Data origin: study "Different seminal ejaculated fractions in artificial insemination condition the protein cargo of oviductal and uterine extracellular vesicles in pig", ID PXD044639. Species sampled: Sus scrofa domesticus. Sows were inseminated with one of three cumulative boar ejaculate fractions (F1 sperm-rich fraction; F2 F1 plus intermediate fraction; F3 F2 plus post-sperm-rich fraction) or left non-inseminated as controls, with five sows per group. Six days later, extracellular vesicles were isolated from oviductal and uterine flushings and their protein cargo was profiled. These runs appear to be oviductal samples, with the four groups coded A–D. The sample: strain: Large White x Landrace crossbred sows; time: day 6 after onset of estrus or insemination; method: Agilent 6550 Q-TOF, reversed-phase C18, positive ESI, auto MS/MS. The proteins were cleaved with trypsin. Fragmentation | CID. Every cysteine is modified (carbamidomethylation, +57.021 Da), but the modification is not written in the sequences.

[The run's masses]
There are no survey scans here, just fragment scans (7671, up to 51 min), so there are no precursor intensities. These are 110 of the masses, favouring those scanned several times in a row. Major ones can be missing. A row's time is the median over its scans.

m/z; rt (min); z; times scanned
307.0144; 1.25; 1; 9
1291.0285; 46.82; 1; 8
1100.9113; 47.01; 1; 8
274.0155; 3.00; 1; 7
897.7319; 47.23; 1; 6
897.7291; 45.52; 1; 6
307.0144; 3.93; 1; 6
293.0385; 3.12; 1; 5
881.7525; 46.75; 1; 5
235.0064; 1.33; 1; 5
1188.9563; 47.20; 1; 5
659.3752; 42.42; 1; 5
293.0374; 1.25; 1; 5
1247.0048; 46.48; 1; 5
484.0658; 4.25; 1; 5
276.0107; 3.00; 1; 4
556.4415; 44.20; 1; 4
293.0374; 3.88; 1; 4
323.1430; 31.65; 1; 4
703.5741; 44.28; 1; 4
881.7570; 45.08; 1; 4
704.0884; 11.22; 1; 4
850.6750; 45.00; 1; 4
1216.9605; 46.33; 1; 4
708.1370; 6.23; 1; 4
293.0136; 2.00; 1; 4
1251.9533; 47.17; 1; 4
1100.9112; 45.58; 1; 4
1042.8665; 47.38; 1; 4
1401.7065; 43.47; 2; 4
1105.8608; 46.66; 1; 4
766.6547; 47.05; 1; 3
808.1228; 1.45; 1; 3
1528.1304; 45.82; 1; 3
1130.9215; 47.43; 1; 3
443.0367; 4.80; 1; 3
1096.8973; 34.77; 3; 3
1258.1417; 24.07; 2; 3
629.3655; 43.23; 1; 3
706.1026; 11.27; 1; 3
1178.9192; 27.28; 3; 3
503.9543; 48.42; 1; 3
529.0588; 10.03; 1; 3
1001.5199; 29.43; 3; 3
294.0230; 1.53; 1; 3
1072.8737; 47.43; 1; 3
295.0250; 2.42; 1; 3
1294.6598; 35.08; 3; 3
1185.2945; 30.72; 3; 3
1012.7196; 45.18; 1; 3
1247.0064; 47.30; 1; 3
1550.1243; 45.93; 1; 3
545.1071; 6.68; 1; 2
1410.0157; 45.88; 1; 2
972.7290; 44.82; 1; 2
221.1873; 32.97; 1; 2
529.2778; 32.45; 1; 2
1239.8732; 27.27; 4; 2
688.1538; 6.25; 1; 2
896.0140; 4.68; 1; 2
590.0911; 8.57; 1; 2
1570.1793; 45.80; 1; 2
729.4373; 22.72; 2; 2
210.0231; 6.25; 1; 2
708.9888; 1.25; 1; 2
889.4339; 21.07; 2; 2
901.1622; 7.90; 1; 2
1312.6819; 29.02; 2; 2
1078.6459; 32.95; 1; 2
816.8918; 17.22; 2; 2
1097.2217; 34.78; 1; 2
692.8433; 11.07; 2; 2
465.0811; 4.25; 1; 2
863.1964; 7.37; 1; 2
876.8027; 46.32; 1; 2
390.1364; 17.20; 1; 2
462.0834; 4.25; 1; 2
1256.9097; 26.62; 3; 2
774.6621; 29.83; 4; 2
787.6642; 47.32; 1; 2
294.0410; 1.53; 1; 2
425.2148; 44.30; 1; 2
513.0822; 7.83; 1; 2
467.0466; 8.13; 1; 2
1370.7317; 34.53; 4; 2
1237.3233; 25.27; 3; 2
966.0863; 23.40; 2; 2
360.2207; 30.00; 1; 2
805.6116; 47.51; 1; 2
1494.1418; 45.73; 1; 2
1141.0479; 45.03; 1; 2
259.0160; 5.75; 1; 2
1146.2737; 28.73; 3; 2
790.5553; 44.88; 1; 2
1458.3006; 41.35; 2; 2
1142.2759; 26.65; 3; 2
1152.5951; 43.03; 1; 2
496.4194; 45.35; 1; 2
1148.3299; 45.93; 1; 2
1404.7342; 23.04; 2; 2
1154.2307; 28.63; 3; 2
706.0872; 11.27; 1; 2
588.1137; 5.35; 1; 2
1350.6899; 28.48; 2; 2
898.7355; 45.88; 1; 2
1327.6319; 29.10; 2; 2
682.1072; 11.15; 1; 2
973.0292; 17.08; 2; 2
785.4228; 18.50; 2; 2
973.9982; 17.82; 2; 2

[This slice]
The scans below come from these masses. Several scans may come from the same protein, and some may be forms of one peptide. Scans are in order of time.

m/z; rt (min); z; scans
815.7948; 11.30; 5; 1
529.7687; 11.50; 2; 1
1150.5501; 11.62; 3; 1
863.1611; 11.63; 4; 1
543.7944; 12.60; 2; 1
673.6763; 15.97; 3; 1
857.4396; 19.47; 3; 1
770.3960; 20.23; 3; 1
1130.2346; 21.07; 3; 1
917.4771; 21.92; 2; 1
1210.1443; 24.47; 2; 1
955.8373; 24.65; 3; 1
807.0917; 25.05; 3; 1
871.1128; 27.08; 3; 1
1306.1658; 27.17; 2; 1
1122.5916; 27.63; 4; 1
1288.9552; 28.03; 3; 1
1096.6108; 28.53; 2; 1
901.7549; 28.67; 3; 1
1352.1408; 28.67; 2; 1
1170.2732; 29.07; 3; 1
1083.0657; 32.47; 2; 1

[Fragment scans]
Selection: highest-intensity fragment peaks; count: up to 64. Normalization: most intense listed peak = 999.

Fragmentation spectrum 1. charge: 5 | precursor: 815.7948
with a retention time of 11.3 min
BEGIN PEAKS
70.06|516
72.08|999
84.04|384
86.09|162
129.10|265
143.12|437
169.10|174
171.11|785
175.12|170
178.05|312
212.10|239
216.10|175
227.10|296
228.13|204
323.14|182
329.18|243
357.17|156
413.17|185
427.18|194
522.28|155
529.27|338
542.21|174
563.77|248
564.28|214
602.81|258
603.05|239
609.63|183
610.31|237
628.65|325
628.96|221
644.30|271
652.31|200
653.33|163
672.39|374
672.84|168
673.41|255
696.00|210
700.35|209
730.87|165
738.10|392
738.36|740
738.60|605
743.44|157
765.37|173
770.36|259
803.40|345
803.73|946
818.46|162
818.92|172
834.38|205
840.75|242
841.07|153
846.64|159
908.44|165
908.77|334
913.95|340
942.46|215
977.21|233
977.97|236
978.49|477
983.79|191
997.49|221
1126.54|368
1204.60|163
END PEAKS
Shortlist:
  VAGESQKPAEEPEGEEPNLEAGPEAADGKDASLKN(+0.98)GAPER (good, 90%)
Assigned peaks: y(1) (175.12) | y(5) (529.27) | y(6) (644.30) | y(10)++ (522.28) | y(15)++ (765.37) | y(18)++ (913.95) | y(18)+++ (609.63) | y(19)++ (942.46) | y(19)+++ (628.65) | y(20)++ (977.97) | y(20)+++ (652.31) | y(24)++ (1204.60) | y(24)+++ (803.40) | y(27)+++ (908.44) | y(29)+++ (983.79) | y(37)^5 (770.36) | b(2) (171.11) | b(3) (228.13) | b(4) (357.17) | b(7) (700.35) | b(10) (997.49) | b(11) (1126.54) | b(11)++ (563.77) | b(16)++ (834.38) | a(2) (143.12) | internal PA (169.10) | internal PN (212.10) | internal SQ (216.10) | internal EP (227.10) | internal EPEG (413.17) | internal PAEE (427.18) | internal PEGEE (542.21) | immonium P (70.06) | immonium V (72.08) | immonium E-H2O (84.04) | immonium L/I (86.09) | y(24)+++ iso1 (803.73)

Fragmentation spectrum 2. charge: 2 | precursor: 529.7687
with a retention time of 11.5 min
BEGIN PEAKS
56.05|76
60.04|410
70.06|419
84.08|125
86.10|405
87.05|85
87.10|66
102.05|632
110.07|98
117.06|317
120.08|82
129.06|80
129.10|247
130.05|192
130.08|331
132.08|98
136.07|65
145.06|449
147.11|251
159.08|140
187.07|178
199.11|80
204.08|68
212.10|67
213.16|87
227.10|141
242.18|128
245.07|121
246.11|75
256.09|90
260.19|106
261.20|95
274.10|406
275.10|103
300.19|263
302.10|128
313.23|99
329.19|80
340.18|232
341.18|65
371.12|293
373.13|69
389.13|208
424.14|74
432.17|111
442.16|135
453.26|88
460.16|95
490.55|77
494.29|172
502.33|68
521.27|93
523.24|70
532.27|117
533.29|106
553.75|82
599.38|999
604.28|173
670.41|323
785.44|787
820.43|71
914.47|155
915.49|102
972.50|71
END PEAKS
Shortlist:
  SGEDAPELLK (firm, 99%)
Assigned peaks: y(1) (147.11) | y(2) (260.19) | y(4) (502.33) | y(5) (599.38) | y(5)++ (300.19) | y(6) (670.41) | y(7) (785.44) | y(8) (914.47) | b(2) (145.06) | b(3) (274.10) | b(4) (389.13) | b(5) (460.16) | y(1)-H2O (129.10) | y(1)-NH3 (130.08) | y(2)-H2O (242.18) | b(3)-H2O (256.09) | b(4)-H2O (371.12) | b(5)-H2O (442.16) | a(1) (60.04) | a(2) (117.06) | a(3) (246.11) | a(5) (432.17) | internal GE-CO (159.08) | internal GE (187.07) | internal PE-CO (199.11) | internal PE (227.10) | internal ED (245.07) | internal GED (302.10) | internal PEL (340.18) | internal GEDA (373.13) | immonium P (70.06) | immonium L/I (86.10) | immonium E (102.05) | immonium L/I iso1 (87.10)

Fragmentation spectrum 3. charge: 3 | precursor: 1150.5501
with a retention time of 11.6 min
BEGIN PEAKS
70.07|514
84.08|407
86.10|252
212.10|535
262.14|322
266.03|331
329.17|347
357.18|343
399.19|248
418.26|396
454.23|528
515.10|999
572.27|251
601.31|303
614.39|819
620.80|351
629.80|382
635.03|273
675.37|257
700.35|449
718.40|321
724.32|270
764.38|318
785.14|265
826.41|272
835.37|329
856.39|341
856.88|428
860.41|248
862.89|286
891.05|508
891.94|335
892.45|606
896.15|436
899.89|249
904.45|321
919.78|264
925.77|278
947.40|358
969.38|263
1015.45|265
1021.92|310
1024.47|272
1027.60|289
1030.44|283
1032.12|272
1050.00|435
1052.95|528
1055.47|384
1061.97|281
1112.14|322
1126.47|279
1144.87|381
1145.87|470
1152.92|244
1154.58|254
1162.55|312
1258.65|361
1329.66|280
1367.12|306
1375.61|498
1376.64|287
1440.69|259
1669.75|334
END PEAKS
Shortlist:
  VAGESQKPAEEPEGEEPNLEAGPEAADGKDASLK (good, 90%)
Assigned peaks: y(4) (418.26) | y(7) (718.40) | y(12)++ (601.31) | y(13) (1258.65) | y(14) (1329.66) | y(18)++ (891.94) | y(23)++ (1162.55) | y(27)++ (1375.61) | b(4) (357.18) | b(6) (572.27) | y(13)-H2O++ (620.80) | y(15)-H2O (1440.69) | y(27)-NH3++ (1367.12) | precursor-NH3+++ (1144.87) | internal EPNL (454.23) | immonium P (70.07) | immonium K-NH3 (84.08) | immonium L/I (86.10)

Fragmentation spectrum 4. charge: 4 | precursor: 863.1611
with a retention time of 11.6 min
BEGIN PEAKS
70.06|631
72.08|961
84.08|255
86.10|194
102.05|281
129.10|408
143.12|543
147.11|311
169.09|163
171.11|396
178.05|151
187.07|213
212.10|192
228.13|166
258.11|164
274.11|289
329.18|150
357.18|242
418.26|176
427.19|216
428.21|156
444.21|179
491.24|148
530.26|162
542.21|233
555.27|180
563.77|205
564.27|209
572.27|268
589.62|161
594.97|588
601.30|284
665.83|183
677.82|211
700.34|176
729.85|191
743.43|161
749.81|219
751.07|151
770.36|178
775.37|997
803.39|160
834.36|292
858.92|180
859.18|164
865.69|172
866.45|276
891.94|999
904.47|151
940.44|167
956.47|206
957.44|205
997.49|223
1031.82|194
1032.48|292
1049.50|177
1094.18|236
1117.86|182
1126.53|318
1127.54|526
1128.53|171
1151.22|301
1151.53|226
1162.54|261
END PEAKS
Same neutral mass as scan 3, in a different charge state and at about the same time. Shared peaks include that scan's b(4), b(6), y(4), y(12)++, y(18)++ and y(23)++.
Shortlist:
  VAGESQKPAEEPEGEEPNLEAGPEAADGKDASLK (good, 90%)
Assigned peaks: y(1) (147.11) | y(4) (418.26) | y(9) (904.47) | y(12)++ (601.30) | y(15)++ (729.85) | y(18)++ (891.94) | y(18)+++ (594.97) | y(19)++ (956.47) | y(21)++ (1049.50) | y(23)++ (1162.54) | y(23)+++ (775.37) | y(30)+++ (1031.82) | b(2) (171.11) | b(3) (228.13) | b(4) (357.18) | b(5) (444.21) | b(6) (572.27) | b(10) (997.49) | b(11) (1126.53) | b(11)++ (563.77) | b(16)++ (834.36) | y(1)-H2O (129.10) | a(2) (143.12) | precursor-NH3++++ (858.92) | internal GE (187.07) | internal PN (212.10) | internal AGE (258.11) | internal NLEA (428.21) | internal PEGEE (542.21) | immonium P (70.06) | immonium V (72.08) | immonium L/I (86.10)

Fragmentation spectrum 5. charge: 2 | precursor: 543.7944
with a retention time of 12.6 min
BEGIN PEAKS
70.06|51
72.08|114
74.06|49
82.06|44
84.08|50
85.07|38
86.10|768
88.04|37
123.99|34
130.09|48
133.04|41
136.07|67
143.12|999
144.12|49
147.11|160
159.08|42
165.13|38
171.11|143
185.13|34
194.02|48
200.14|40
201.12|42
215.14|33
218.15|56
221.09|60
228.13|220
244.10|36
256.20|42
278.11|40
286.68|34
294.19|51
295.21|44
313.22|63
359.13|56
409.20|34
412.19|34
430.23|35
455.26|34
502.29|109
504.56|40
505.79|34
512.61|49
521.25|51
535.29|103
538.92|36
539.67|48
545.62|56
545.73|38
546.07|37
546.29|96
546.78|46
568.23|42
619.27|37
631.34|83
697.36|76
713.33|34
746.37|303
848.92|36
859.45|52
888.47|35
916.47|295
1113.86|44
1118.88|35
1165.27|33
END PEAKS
Shortlist:
  GLGLDENGLAK (firm, 99%)
Assigned peaks: y(1) (147.11) | y(2) (218.15) | y(5) (502.29) | y(6) (631.34) | y(7) (746.37) | y(8) (859.45) | y(8)++ (430.23) | y(9) (916.47) | b(2) (171.11) | b(3) (228.13) | y(1)-NH3 (130.09) | y(2)-NH3 (201.12) | y(3)-H2O (313.22) | a(2) (143.12) | a(3) (200.14) | precursor-NH3++ (535.29) | internal LA (185.13) | immonium L/I (86.10) | immonium D (88.04)

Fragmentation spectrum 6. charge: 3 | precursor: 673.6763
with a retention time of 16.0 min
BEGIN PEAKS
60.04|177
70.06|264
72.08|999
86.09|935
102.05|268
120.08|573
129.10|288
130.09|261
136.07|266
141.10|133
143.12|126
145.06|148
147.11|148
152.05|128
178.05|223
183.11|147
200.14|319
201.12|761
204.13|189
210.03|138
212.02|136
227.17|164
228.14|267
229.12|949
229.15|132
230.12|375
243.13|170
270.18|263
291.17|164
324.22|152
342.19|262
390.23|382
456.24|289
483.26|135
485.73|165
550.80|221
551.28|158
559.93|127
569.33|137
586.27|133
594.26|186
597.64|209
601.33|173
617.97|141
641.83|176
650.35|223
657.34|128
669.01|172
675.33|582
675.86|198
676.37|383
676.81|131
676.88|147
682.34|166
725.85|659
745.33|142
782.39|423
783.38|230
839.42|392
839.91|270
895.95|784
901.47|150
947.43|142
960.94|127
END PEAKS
Shortlist:
  VELNISCDNLLDKDVGSK (good, 90%)
Assigned peaks: y(1) (147.11) | y(3) (291.17) | y(4) (390.23) | y(13)++ (725.85) | y(14)++ (782.39) | y(15)++ (839.42) | y(16)++ (895.95) | y(16)+++ (597.64) | b(2) (229.12) | b(4) (456.24) | b(5) (569.33) | y(1)-NH3 (130.09) | a(2) (201.12) | internal LN-CO (200.14) | internal LN (228.14) | immonium S (60.04) | immonium V (72.08) | immonium L/I (86.09) | immonium E (102.05)

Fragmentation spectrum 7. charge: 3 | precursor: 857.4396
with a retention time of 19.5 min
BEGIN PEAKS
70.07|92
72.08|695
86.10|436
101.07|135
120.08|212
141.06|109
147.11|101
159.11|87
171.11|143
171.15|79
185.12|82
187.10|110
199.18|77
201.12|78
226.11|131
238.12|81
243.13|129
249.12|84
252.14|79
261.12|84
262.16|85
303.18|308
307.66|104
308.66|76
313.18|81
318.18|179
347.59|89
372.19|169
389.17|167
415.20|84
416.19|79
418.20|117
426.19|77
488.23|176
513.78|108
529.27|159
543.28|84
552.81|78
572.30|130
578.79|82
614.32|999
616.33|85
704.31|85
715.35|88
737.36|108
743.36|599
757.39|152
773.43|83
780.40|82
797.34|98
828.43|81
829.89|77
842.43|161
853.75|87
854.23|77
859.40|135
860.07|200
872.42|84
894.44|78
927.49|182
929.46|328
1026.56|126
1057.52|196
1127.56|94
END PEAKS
Shortlist:
  AVFPQNGLVVSSVDVQSVEPVDQR isolated at M+1 (good, 90%)
Assigned peaks: y(2) (303.18) | y(3) (418.20) | y(5) (614.32) | y(5)++ (307.66) | y(6) (743.36) | y(6)++ (372.19) | y(7) (842.43) | y(8) (929.46) | y(9) (1057.52) | y(9)++ (529.27) | b(3) (318.18) | internal SSVD (389.17) | immonium P (70.07) | immonium V (72.08) | immonium L/I (86.10) | immonium F (120.08)

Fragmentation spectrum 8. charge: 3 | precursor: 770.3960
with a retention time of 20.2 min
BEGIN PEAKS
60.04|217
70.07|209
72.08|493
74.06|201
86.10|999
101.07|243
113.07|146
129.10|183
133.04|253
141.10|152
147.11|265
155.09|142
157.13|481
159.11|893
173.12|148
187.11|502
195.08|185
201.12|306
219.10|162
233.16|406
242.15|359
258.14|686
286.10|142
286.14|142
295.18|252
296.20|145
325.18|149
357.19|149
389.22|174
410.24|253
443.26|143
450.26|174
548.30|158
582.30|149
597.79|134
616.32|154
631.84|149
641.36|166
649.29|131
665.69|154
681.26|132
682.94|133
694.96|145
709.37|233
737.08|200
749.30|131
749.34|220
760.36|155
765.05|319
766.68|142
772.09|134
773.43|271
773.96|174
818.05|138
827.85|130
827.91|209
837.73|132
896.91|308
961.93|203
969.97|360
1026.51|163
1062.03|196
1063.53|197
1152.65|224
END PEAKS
Shortlist:
  SVAIGIDLGTTYSCVGVFQHGK (tentative, 60%)
Assigned peaks: y(1) (147.11) | y(5) (616.32) | y(18)++ (969.97) | y(19)++ (1026.51) | y(20)++ (1062.03) | b(2) (187.11) | b(3) (258.14) | y(1)-H2O (129.10) | b(5)-H2O (410.24) | a(1) (60.04) | a(2) (159.11) | internal AIG (242.15) | immonium V (72.08) | immonium T (74.06) | immonium L/I (86.10) | immonium C(cam) (133.04)

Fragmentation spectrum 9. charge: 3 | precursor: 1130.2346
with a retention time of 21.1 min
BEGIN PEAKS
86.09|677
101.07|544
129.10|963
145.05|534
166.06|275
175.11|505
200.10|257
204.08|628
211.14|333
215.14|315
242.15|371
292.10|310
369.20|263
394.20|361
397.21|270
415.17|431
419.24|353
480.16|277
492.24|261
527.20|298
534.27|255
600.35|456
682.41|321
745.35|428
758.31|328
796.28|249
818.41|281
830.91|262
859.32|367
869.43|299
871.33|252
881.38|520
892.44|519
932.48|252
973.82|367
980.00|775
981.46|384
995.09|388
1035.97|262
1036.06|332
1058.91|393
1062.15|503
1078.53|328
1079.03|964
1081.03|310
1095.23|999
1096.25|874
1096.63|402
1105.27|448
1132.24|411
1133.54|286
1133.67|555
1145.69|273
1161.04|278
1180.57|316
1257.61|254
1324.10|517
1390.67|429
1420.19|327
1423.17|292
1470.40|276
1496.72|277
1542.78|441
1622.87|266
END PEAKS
Shortlist: no reliable match

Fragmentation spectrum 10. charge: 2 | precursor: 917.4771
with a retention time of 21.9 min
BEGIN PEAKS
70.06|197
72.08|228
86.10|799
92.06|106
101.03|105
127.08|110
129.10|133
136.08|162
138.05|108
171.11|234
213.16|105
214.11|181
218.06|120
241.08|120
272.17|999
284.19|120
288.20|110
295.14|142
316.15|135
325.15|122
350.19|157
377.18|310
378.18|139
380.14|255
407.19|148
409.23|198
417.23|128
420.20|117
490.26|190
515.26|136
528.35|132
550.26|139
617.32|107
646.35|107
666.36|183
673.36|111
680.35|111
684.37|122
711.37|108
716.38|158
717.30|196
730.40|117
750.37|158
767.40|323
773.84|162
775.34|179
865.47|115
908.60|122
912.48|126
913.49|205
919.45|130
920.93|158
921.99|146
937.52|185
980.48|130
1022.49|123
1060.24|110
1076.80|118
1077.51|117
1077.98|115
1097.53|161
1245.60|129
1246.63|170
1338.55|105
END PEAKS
Shortlist:
  VGGYVLGEFGNLIAGDPR (good, 90%)
Assigned peaks: y(2) (272.17) | y(5) (515.26) | y(9) (912.48) | y(12) (1245.60) | b(4) (377.18) | b(7) (646.35) | immonium P (70.06) | immonium V (72.08) | immonium L/I (86.10) | immonium Y (136.08)

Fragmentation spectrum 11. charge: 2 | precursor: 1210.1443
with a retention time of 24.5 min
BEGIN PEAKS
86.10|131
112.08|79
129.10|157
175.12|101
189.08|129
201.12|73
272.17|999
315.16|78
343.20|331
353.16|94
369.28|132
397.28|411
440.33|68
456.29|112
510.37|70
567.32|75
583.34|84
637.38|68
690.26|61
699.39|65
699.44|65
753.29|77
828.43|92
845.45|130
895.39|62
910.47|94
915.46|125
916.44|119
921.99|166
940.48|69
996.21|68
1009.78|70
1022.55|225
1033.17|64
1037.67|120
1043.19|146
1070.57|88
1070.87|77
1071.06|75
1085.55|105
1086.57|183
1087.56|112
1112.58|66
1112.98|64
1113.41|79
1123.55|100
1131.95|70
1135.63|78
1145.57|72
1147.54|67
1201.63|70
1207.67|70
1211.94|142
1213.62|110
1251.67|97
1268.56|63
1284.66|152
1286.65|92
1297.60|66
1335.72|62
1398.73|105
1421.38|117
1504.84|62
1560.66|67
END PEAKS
Shortlist:
  ILGLIADYYIAQGLSEDQLAPR (firm, 99%)
Assigned peaks: y(1) (175.12) | y(2) (272.17) | y(3) (343.20) | y(4) (456.29) | y(6) (699.39) | y(7) (828.43) | y(8) (915.46) | y(10) (1085.55) | y(11) (1213.62) | y(12) (1284.66) | b(4) (397.28) | b(5) (510.37) | b(9) (1022.55) | b(10) (1135.63) | b(14) (1504.84) | y(5)-NH3 (567.32) | a(4) (369.28) | precursor-NH3++ (1201.63) | immonium L/I (86.10)

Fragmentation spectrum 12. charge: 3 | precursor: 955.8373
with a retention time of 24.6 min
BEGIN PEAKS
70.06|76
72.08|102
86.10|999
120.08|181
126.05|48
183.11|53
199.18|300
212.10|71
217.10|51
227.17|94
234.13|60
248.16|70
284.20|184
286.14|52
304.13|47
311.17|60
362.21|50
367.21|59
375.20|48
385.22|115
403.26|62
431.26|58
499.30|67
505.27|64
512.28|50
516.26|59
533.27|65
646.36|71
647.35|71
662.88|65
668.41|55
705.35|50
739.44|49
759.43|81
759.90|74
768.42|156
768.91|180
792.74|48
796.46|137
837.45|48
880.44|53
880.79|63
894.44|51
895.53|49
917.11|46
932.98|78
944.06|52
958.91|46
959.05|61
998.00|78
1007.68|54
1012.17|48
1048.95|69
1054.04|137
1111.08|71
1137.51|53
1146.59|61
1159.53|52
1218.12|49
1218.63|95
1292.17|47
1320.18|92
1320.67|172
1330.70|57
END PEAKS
Shortlist:
  IIGFGSALLEDVDPNPANFVGAGIIHTK (firm, 99%)
Assigned peaks: y(2) (248.16) | y(3) (385.22) | y(6) (668.41) | y(7) (739.44) | y(8) (796.46) | y(9) (895.53) | y(13)++ (662.88) | y(15)++ (768.42) | y(18)++ (932.98) | y(20)++ (1054.04) | y(24)++ (1218.12) | y(26)++ (1320.18) | b(2) (227.17) | b(3) (284.20) | b(4) (431.26) | b(7) (646.36) | b(8) (759.43) | b(13) (1330.70) | y(3)-H2O (367.21) | y(15)-NH3++ (759.90) | a(2) (199.18) | internal IGFG (375.20) | immonium P (70.06) | immonium V (72.08) | immonium L/I (86.10) | immonium F (120.08) | y(15)++ iso1 (768.91) | y(24)++ iso1 (1218.63)

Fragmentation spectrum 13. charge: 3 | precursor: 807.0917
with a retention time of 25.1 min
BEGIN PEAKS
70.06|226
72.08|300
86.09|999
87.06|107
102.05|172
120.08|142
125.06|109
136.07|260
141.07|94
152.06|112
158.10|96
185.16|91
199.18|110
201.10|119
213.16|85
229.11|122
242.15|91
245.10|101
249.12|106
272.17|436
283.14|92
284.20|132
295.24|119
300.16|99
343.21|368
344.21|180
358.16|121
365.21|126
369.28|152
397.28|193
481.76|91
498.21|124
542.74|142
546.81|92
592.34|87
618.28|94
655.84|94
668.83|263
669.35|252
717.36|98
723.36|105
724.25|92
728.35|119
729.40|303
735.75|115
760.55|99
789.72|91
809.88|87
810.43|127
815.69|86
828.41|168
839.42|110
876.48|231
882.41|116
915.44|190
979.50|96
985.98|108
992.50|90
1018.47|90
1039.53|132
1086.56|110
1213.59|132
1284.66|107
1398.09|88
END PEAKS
The same neutral mass as scan 11, at another charge. Shared peaks include that scan's b(4), y(2), y(3), y(7) and y(12).
Shortlist:
  ILGLIADYYIAQGLSEDQLAPR (good, 90%)
Assigned peaks: y(2) (272.17) | y(3) (343.21) | y(7) (828.41) | y(8) (915.44) | y(11) (1213.59) | y(12) (1284.66) | b(3) (284.20) | b(4) (397.28) | y(1)-NH3 (158.10) | a(2) (199.18) | a(4) (369.28) | immonium P (70.06) | immonium L/I (86.09) | immonium E (102.05) | immonium Y (136.07)

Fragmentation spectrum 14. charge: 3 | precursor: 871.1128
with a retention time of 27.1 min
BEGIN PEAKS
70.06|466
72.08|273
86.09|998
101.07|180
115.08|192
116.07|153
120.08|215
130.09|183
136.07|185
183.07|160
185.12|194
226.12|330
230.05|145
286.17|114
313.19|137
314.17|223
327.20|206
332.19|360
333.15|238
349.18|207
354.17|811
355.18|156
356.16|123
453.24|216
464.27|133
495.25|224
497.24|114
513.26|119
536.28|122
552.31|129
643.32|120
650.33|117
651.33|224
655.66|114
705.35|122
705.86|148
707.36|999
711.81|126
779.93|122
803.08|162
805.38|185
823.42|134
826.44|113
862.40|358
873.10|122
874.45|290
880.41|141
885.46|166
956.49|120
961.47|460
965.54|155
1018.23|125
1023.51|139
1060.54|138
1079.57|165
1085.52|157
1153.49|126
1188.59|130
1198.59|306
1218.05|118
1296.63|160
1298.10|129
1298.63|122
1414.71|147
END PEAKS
Shortlist:
  EALAQCVLAEIPQQVVGYFNAYK (firm, 99%)
Assigned peaks: y(4) (495.25) | y(6) (805.38) | y(7) (862.40) | y(8) (961.47) | y(9) (1060.54) | y(10) (1188.59) | y(12)++ (707.36) | b(3) (314.17) | b(5) (513.26) | b(8) (885.46) | b(9) (956.49) | b(10) (1085.52) | b(11) (1198.59) | y(1)-NH3 (130.09) | y(11)-NH3++ (650.33) | a(3) (286.17) | internal PQ (226.12) | internal LAQ (313.19) | internal QVV (327.20) | internal PQQVV (552.31) | immonium P (70.06) | immonium V (72.08) | immonium L/I (86.09) | immonium Q (101.07)

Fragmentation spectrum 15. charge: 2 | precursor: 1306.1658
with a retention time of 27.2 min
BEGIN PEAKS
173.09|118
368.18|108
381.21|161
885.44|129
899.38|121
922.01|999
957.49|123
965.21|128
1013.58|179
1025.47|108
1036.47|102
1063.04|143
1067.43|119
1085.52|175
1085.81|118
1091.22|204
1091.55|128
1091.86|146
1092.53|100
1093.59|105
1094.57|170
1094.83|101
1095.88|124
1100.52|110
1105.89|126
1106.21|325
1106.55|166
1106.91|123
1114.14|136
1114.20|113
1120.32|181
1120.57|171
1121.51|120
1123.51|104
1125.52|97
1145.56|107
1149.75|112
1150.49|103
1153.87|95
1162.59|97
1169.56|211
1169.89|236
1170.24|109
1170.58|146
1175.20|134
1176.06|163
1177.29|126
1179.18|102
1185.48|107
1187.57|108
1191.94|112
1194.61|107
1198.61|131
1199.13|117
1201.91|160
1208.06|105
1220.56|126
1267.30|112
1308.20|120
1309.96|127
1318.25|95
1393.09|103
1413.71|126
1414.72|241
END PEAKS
The same neutral mass as scan 14, in a different charge state and at about the same time. The peaks in common include that scan's b(8), b(10) and b(11).
Shortlist:
  EALAQCVLAEIPQQVVGYFNAYK (tentative, 60%)
Assigned peaks: y(3) (381.21) | y(12) (1413.71) | b(8) (885.44) | b(10) (1085.52) | b(11) (1198.61) | a(2) (173.09)

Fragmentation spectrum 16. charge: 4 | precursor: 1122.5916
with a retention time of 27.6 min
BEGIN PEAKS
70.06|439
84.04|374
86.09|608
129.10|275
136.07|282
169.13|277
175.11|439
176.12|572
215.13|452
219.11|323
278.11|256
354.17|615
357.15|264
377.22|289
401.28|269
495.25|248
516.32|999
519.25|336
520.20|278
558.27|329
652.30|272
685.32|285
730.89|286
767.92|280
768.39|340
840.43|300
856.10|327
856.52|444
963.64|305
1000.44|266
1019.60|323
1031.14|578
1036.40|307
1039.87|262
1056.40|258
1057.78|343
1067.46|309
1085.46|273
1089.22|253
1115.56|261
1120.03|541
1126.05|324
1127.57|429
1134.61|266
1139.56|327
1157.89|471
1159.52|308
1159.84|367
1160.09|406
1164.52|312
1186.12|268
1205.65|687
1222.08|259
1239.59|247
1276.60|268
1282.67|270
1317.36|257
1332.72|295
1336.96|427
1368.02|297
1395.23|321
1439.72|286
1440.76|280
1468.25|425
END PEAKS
Shortlist:
  ELPEHLKPFETLLSQNQGGQAFVVGSQISFADYNLLDLLR (tentative, 60%)
Assigned peaks: y(3) (401.28) | y(4) (516.32) | y(7) (856.52) | y(8) (1019.60) | y(9) (1134.61) | y(10) (1205.65) | b(23)++ (1282.67) | b(27)++ (1468.25) | y(13)-H2O++ (767.92) | b(20)-NH3++ (1115.56) | b(26)-H2O++ (1395.23) | immonium P (70.06) | immonium E-H2O (84.04) | immonium L/I (86.09) | immonium Y (136.07)

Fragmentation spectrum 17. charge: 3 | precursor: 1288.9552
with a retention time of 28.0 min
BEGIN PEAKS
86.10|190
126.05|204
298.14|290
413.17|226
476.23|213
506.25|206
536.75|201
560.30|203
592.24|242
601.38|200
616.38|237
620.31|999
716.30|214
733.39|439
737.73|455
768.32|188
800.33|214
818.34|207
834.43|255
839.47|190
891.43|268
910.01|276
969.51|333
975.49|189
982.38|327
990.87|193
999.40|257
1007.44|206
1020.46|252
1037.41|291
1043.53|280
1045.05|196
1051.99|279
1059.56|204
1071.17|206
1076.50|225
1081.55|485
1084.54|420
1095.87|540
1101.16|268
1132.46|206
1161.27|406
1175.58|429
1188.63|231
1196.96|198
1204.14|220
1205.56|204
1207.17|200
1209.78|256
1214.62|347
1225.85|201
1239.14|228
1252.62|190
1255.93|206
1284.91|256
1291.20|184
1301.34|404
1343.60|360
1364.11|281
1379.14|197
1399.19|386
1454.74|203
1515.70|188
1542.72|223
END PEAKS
Shortlist:
  SYNDLN(+0.98)QYPVFPWVITNYESEELDLTLPSNFR (speculative, 30%)
  SYN(+0.98)DLNQYPVFPWVITNYESEELDLTLPSNFR (speculative, 15%)
Assigned peaks, assuming the first: y(5) (620.31) | y(6) (733.39) | b(8) (999.40) | b(7)-H2O (818.34) | b(8)-NH3 (982.38) | immonium L/I (86.10)

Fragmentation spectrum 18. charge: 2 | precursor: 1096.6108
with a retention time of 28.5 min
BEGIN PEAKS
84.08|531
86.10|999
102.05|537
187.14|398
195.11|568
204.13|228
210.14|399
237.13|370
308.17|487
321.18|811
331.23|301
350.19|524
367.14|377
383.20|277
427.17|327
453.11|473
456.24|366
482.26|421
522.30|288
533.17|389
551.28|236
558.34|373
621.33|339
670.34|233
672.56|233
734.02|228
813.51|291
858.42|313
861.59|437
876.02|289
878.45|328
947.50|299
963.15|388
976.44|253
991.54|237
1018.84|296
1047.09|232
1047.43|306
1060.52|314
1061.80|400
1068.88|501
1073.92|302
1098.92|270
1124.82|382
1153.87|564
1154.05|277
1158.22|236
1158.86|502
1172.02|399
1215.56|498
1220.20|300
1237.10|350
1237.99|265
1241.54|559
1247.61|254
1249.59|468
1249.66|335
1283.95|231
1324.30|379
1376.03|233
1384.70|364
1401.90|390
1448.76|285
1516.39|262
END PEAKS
Shortlist:
  VHAELADVLTEAVVDSVLAIK (good, 90%)
Assigned peaks: y(3) (331.23) | y(20)++ (1047.09) | b(3) (308.17) | b(6) (621.33) | b(12) (1249.66) | immonium K-NH3 (84.08) | immonium L/I (86.10)

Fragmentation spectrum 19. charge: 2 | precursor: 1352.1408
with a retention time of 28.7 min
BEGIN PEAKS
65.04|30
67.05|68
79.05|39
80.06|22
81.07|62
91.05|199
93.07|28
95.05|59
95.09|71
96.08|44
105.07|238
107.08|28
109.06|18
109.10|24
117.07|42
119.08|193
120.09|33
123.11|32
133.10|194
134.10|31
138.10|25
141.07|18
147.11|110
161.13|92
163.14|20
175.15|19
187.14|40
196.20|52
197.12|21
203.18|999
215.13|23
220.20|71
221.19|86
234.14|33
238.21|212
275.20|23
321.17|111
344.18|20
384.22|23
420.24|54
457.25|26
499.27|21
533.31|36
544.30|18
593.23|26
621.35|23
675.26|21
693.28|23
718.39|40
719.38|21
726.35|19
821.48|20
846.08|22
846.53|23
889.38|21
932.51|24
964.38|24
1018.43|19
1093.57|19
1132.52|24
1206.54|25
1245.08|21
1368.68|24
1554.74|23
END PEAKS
Shortlist:
  TIELSDDDFLGEFECTLGQIVSSK (good, 90%)
Assigned peaks: y(1) (147.11) | y(2) (234.14) | y(3) (321.17) | y(4) (420.24) | y(12) (1368.68) | y(14) (1554.74) | y(22)++ (1245.08) | b(3) (344.18) | b(5) (544.30) | b(8) (889.38) | b(11) (1206.54) | b(9)-H2O (1018.43) | a(2) (187.14)

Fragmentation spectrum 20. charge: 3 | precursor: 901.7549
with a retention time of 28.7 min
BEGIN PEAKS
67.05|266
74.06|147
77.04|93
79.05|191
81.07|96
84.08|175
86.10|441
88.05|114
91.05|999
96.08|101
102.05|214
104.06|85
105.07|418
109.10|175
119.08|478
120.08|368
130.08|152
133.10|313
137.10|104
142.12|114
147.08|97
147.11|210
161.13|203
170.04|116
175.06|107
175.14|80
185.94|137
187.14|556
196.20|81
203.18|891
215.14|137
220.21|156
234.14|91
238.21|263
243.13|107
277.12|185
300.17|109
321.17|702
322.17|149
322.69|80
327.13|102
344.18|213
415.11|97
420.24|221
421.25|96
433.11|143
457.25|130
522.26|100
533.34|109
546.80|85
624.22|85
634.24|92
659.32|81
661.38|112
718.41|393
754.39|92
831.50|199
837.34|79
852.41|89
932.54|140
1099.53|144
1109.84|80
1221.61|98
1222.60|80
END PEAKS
Same neutral mass as scan 19, at another charge and at about the same time. The peaks in common include scan 19's b(3), y(1), y(3) and y(4).
Shortlist:
  TIELSDDDFLGEFECTLGQIVSSK (firm, 99%)
Assigned peaks: y(1) (147.11) | y(1)++ (74.06) | y(3) (321.17) | y(4) (420.24) | y(5) (533.34) | y(6) (661.38) | y(7) (718.41) | y(8) (831.50) | y(9) (932.54) | y(10)++ (546.80) | y(11) (1221.61) | b(2) (215.14) | b(3) (344.18) | b(4) (457.25) | b(6) (659.32) | y(1)-NH3 (130.08) | a(2) (187.14) | internal SDDD (433.11) | immonium L/I (86.10) | immonium E (102.05) | immonium F (120.08)

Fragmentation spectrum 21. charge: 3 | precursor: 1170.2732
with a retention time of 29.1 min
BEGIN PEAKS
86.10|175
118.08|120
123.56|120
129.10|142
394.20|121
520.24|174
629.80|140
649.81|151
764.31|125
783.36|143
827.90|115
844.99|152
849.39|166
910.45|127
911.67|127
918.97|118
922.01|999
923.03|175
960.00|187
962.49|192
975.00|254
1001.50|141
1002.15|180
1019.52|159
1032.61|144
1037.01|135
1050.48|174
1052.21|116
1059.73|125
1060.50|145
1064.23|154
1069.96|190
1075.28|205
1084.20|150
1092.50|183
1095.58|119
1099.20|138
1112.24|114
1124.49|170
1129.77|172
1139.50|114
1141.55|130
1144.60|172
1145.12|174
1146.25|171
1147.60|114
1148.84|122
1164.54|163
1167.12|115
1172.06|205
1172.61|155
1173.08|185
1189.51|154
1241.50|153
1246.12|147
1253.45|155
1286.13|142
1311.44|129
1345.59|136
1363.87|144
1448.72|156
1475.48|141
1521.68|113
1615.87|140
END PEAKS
Shortlist:
  FAAAATQQHTASQYFVLLIITDGVITDLDETR (tentative, 60%)
Assigned peaks: y(4) (520.24) | y(7) (849.39) | y(8) (962.49) | b(18)++ (975.00) | immonium L/I (86.10)

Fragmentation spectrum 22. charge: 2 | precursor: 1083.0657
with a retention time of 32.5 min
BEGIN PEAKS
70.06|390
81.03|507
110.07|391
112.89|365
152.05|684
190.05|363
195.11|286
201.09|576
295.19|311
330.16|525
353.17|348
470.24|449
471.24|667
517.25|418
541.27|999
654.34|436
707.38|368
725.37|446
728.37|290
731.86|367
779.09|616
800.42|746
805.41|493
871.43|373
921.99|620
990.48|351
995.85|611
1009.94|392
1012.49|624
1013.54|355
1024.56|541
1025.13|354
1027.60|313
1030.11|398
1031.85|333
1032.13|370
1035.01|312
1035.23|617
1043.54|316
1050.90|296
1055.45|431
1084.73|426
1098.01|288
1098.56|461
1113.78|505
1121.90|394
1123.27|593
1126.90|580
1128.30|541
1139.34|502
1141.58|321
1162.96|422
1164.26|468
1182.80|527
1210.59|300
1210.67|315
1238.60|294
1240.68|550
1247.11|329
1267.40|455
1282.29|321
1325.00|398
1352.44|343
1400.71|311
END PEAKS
Shortlist:
  (+42.01)-AAADVALASLVTGLYDVQAFK (good, 90%)
Assigned peaks: y(6) (707.38) | y(10) (1141.58) | y(11) (1240.68) | b(6) (541.27) | b(7) (654.34) | b(8) (725.37) | b(11) (1024.56)

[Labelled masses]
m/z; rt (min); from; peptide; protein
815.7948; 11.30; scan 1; VAGESQKPAEEPEGEEPNLEAGPEAADGKDASLKN(+0.98)GAPER; CHD9NB
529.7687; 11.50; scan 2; SGEDAPELLK; Sodium-dependent phosphate transport protein 2B (A0A8D1W0N8)
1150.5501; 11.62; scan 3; VAGESQKPAEEPEGEEPNLEAGPEAADGKDASLK; CHD9NB
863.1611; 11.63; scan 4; VAGESQKPAEEPEGEEPNLEAGPEAADGKDASLK; CHD9NB
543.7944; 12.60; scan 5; GLGLDENGLAK; RUVBL1
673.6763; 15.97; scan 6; VELNISCDNLLDKDVGSK; WWP1
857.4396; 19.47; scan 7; AVFPQNGLVVSSVDVQSVEPVDQR isolated at M+1; MVP
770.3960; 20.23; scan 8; SVAIGIDLGTTYSCVGVFQHGK (uncertain); HSPA1B (or a close relative), if the peptide is right
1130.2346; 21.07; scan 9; unassigned; -
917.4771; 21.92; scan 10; VGGYVLGEFGNLIAGDPR; AP2A2
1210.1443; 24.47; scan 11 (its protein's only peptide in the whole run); ILGLIADYYIAQGLSEDQLAPR; RSPH9 (rests on one peptide)
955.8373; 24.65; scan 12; IIGFGSALLEDVDPNPANFVGAGIIHTK; AP2A2
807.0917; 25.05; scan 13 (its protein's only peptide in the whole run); ILGLIADYYIAQGLSEDQLAPR; RSPH9 (rests on one peptide)
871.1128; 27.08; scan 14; EALAQCVLAEIPQQVVGYFNAYK; WWP1
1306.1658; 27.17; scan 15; EALAQCVLAEIPQQVVGYFNAYK (uncertain); WWP1, if the peptide is right
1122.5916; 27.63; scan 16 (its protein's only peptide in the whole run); ELPEHLKPFETLLSQNQGGQAFVVGSQISFADYNLLDLLR (uncertain); GSTP1, if the peptide is right (rests on one peptide)
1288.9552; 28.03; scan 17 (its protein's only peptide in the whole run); SYNDLN(+0.98)QYPVFPWVITNYESEELDLTLPSNFR (only a guess); LRBA, if the peptide is right (rests on one peptide)
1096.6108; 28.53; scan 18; VHAELADVLTEAVVDSVLAIK; CCT6A
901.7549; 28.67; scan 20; TIELSDDDFLGEFECTLGQIVSSK; WWP1
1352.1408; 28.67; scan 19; TIELSDDDFLGEFECTLGQIVSSK; WWP1
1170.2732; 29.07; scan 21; FAAAATQQHTASQYFVLLIITDGVITDLDETR (uncertain); WWP1, if the peptide is right
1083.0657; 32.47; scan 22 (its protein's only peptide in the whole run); (+42.01)-AAADVALASLVTGLYDVQAFK; UMPS (rests on one peptide)

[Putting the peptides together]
- Scans 1, 3 and 4: 2 peptides of CHD9 neighbor (CHD9NB, A0A8W4FNA7). These scans cover residues 11-50 of its 52 residues.
- Scans 6, 14, 19 and 20: 3 peptides of Copine-3 (WWP1, A0A8D1GC38). These scans cover residues 47-64, 124-147 and 539-561 of its 571 residues. Scans 15 and 21 may belong here too.
- Scans 10 and 12: 2 peptides of Adaptor related protein complex 2 subunit alpha 2 (AP2A2, A0A5G2R890). These scans cover residues 630-647 and 1001-1028 of its 1109 residues.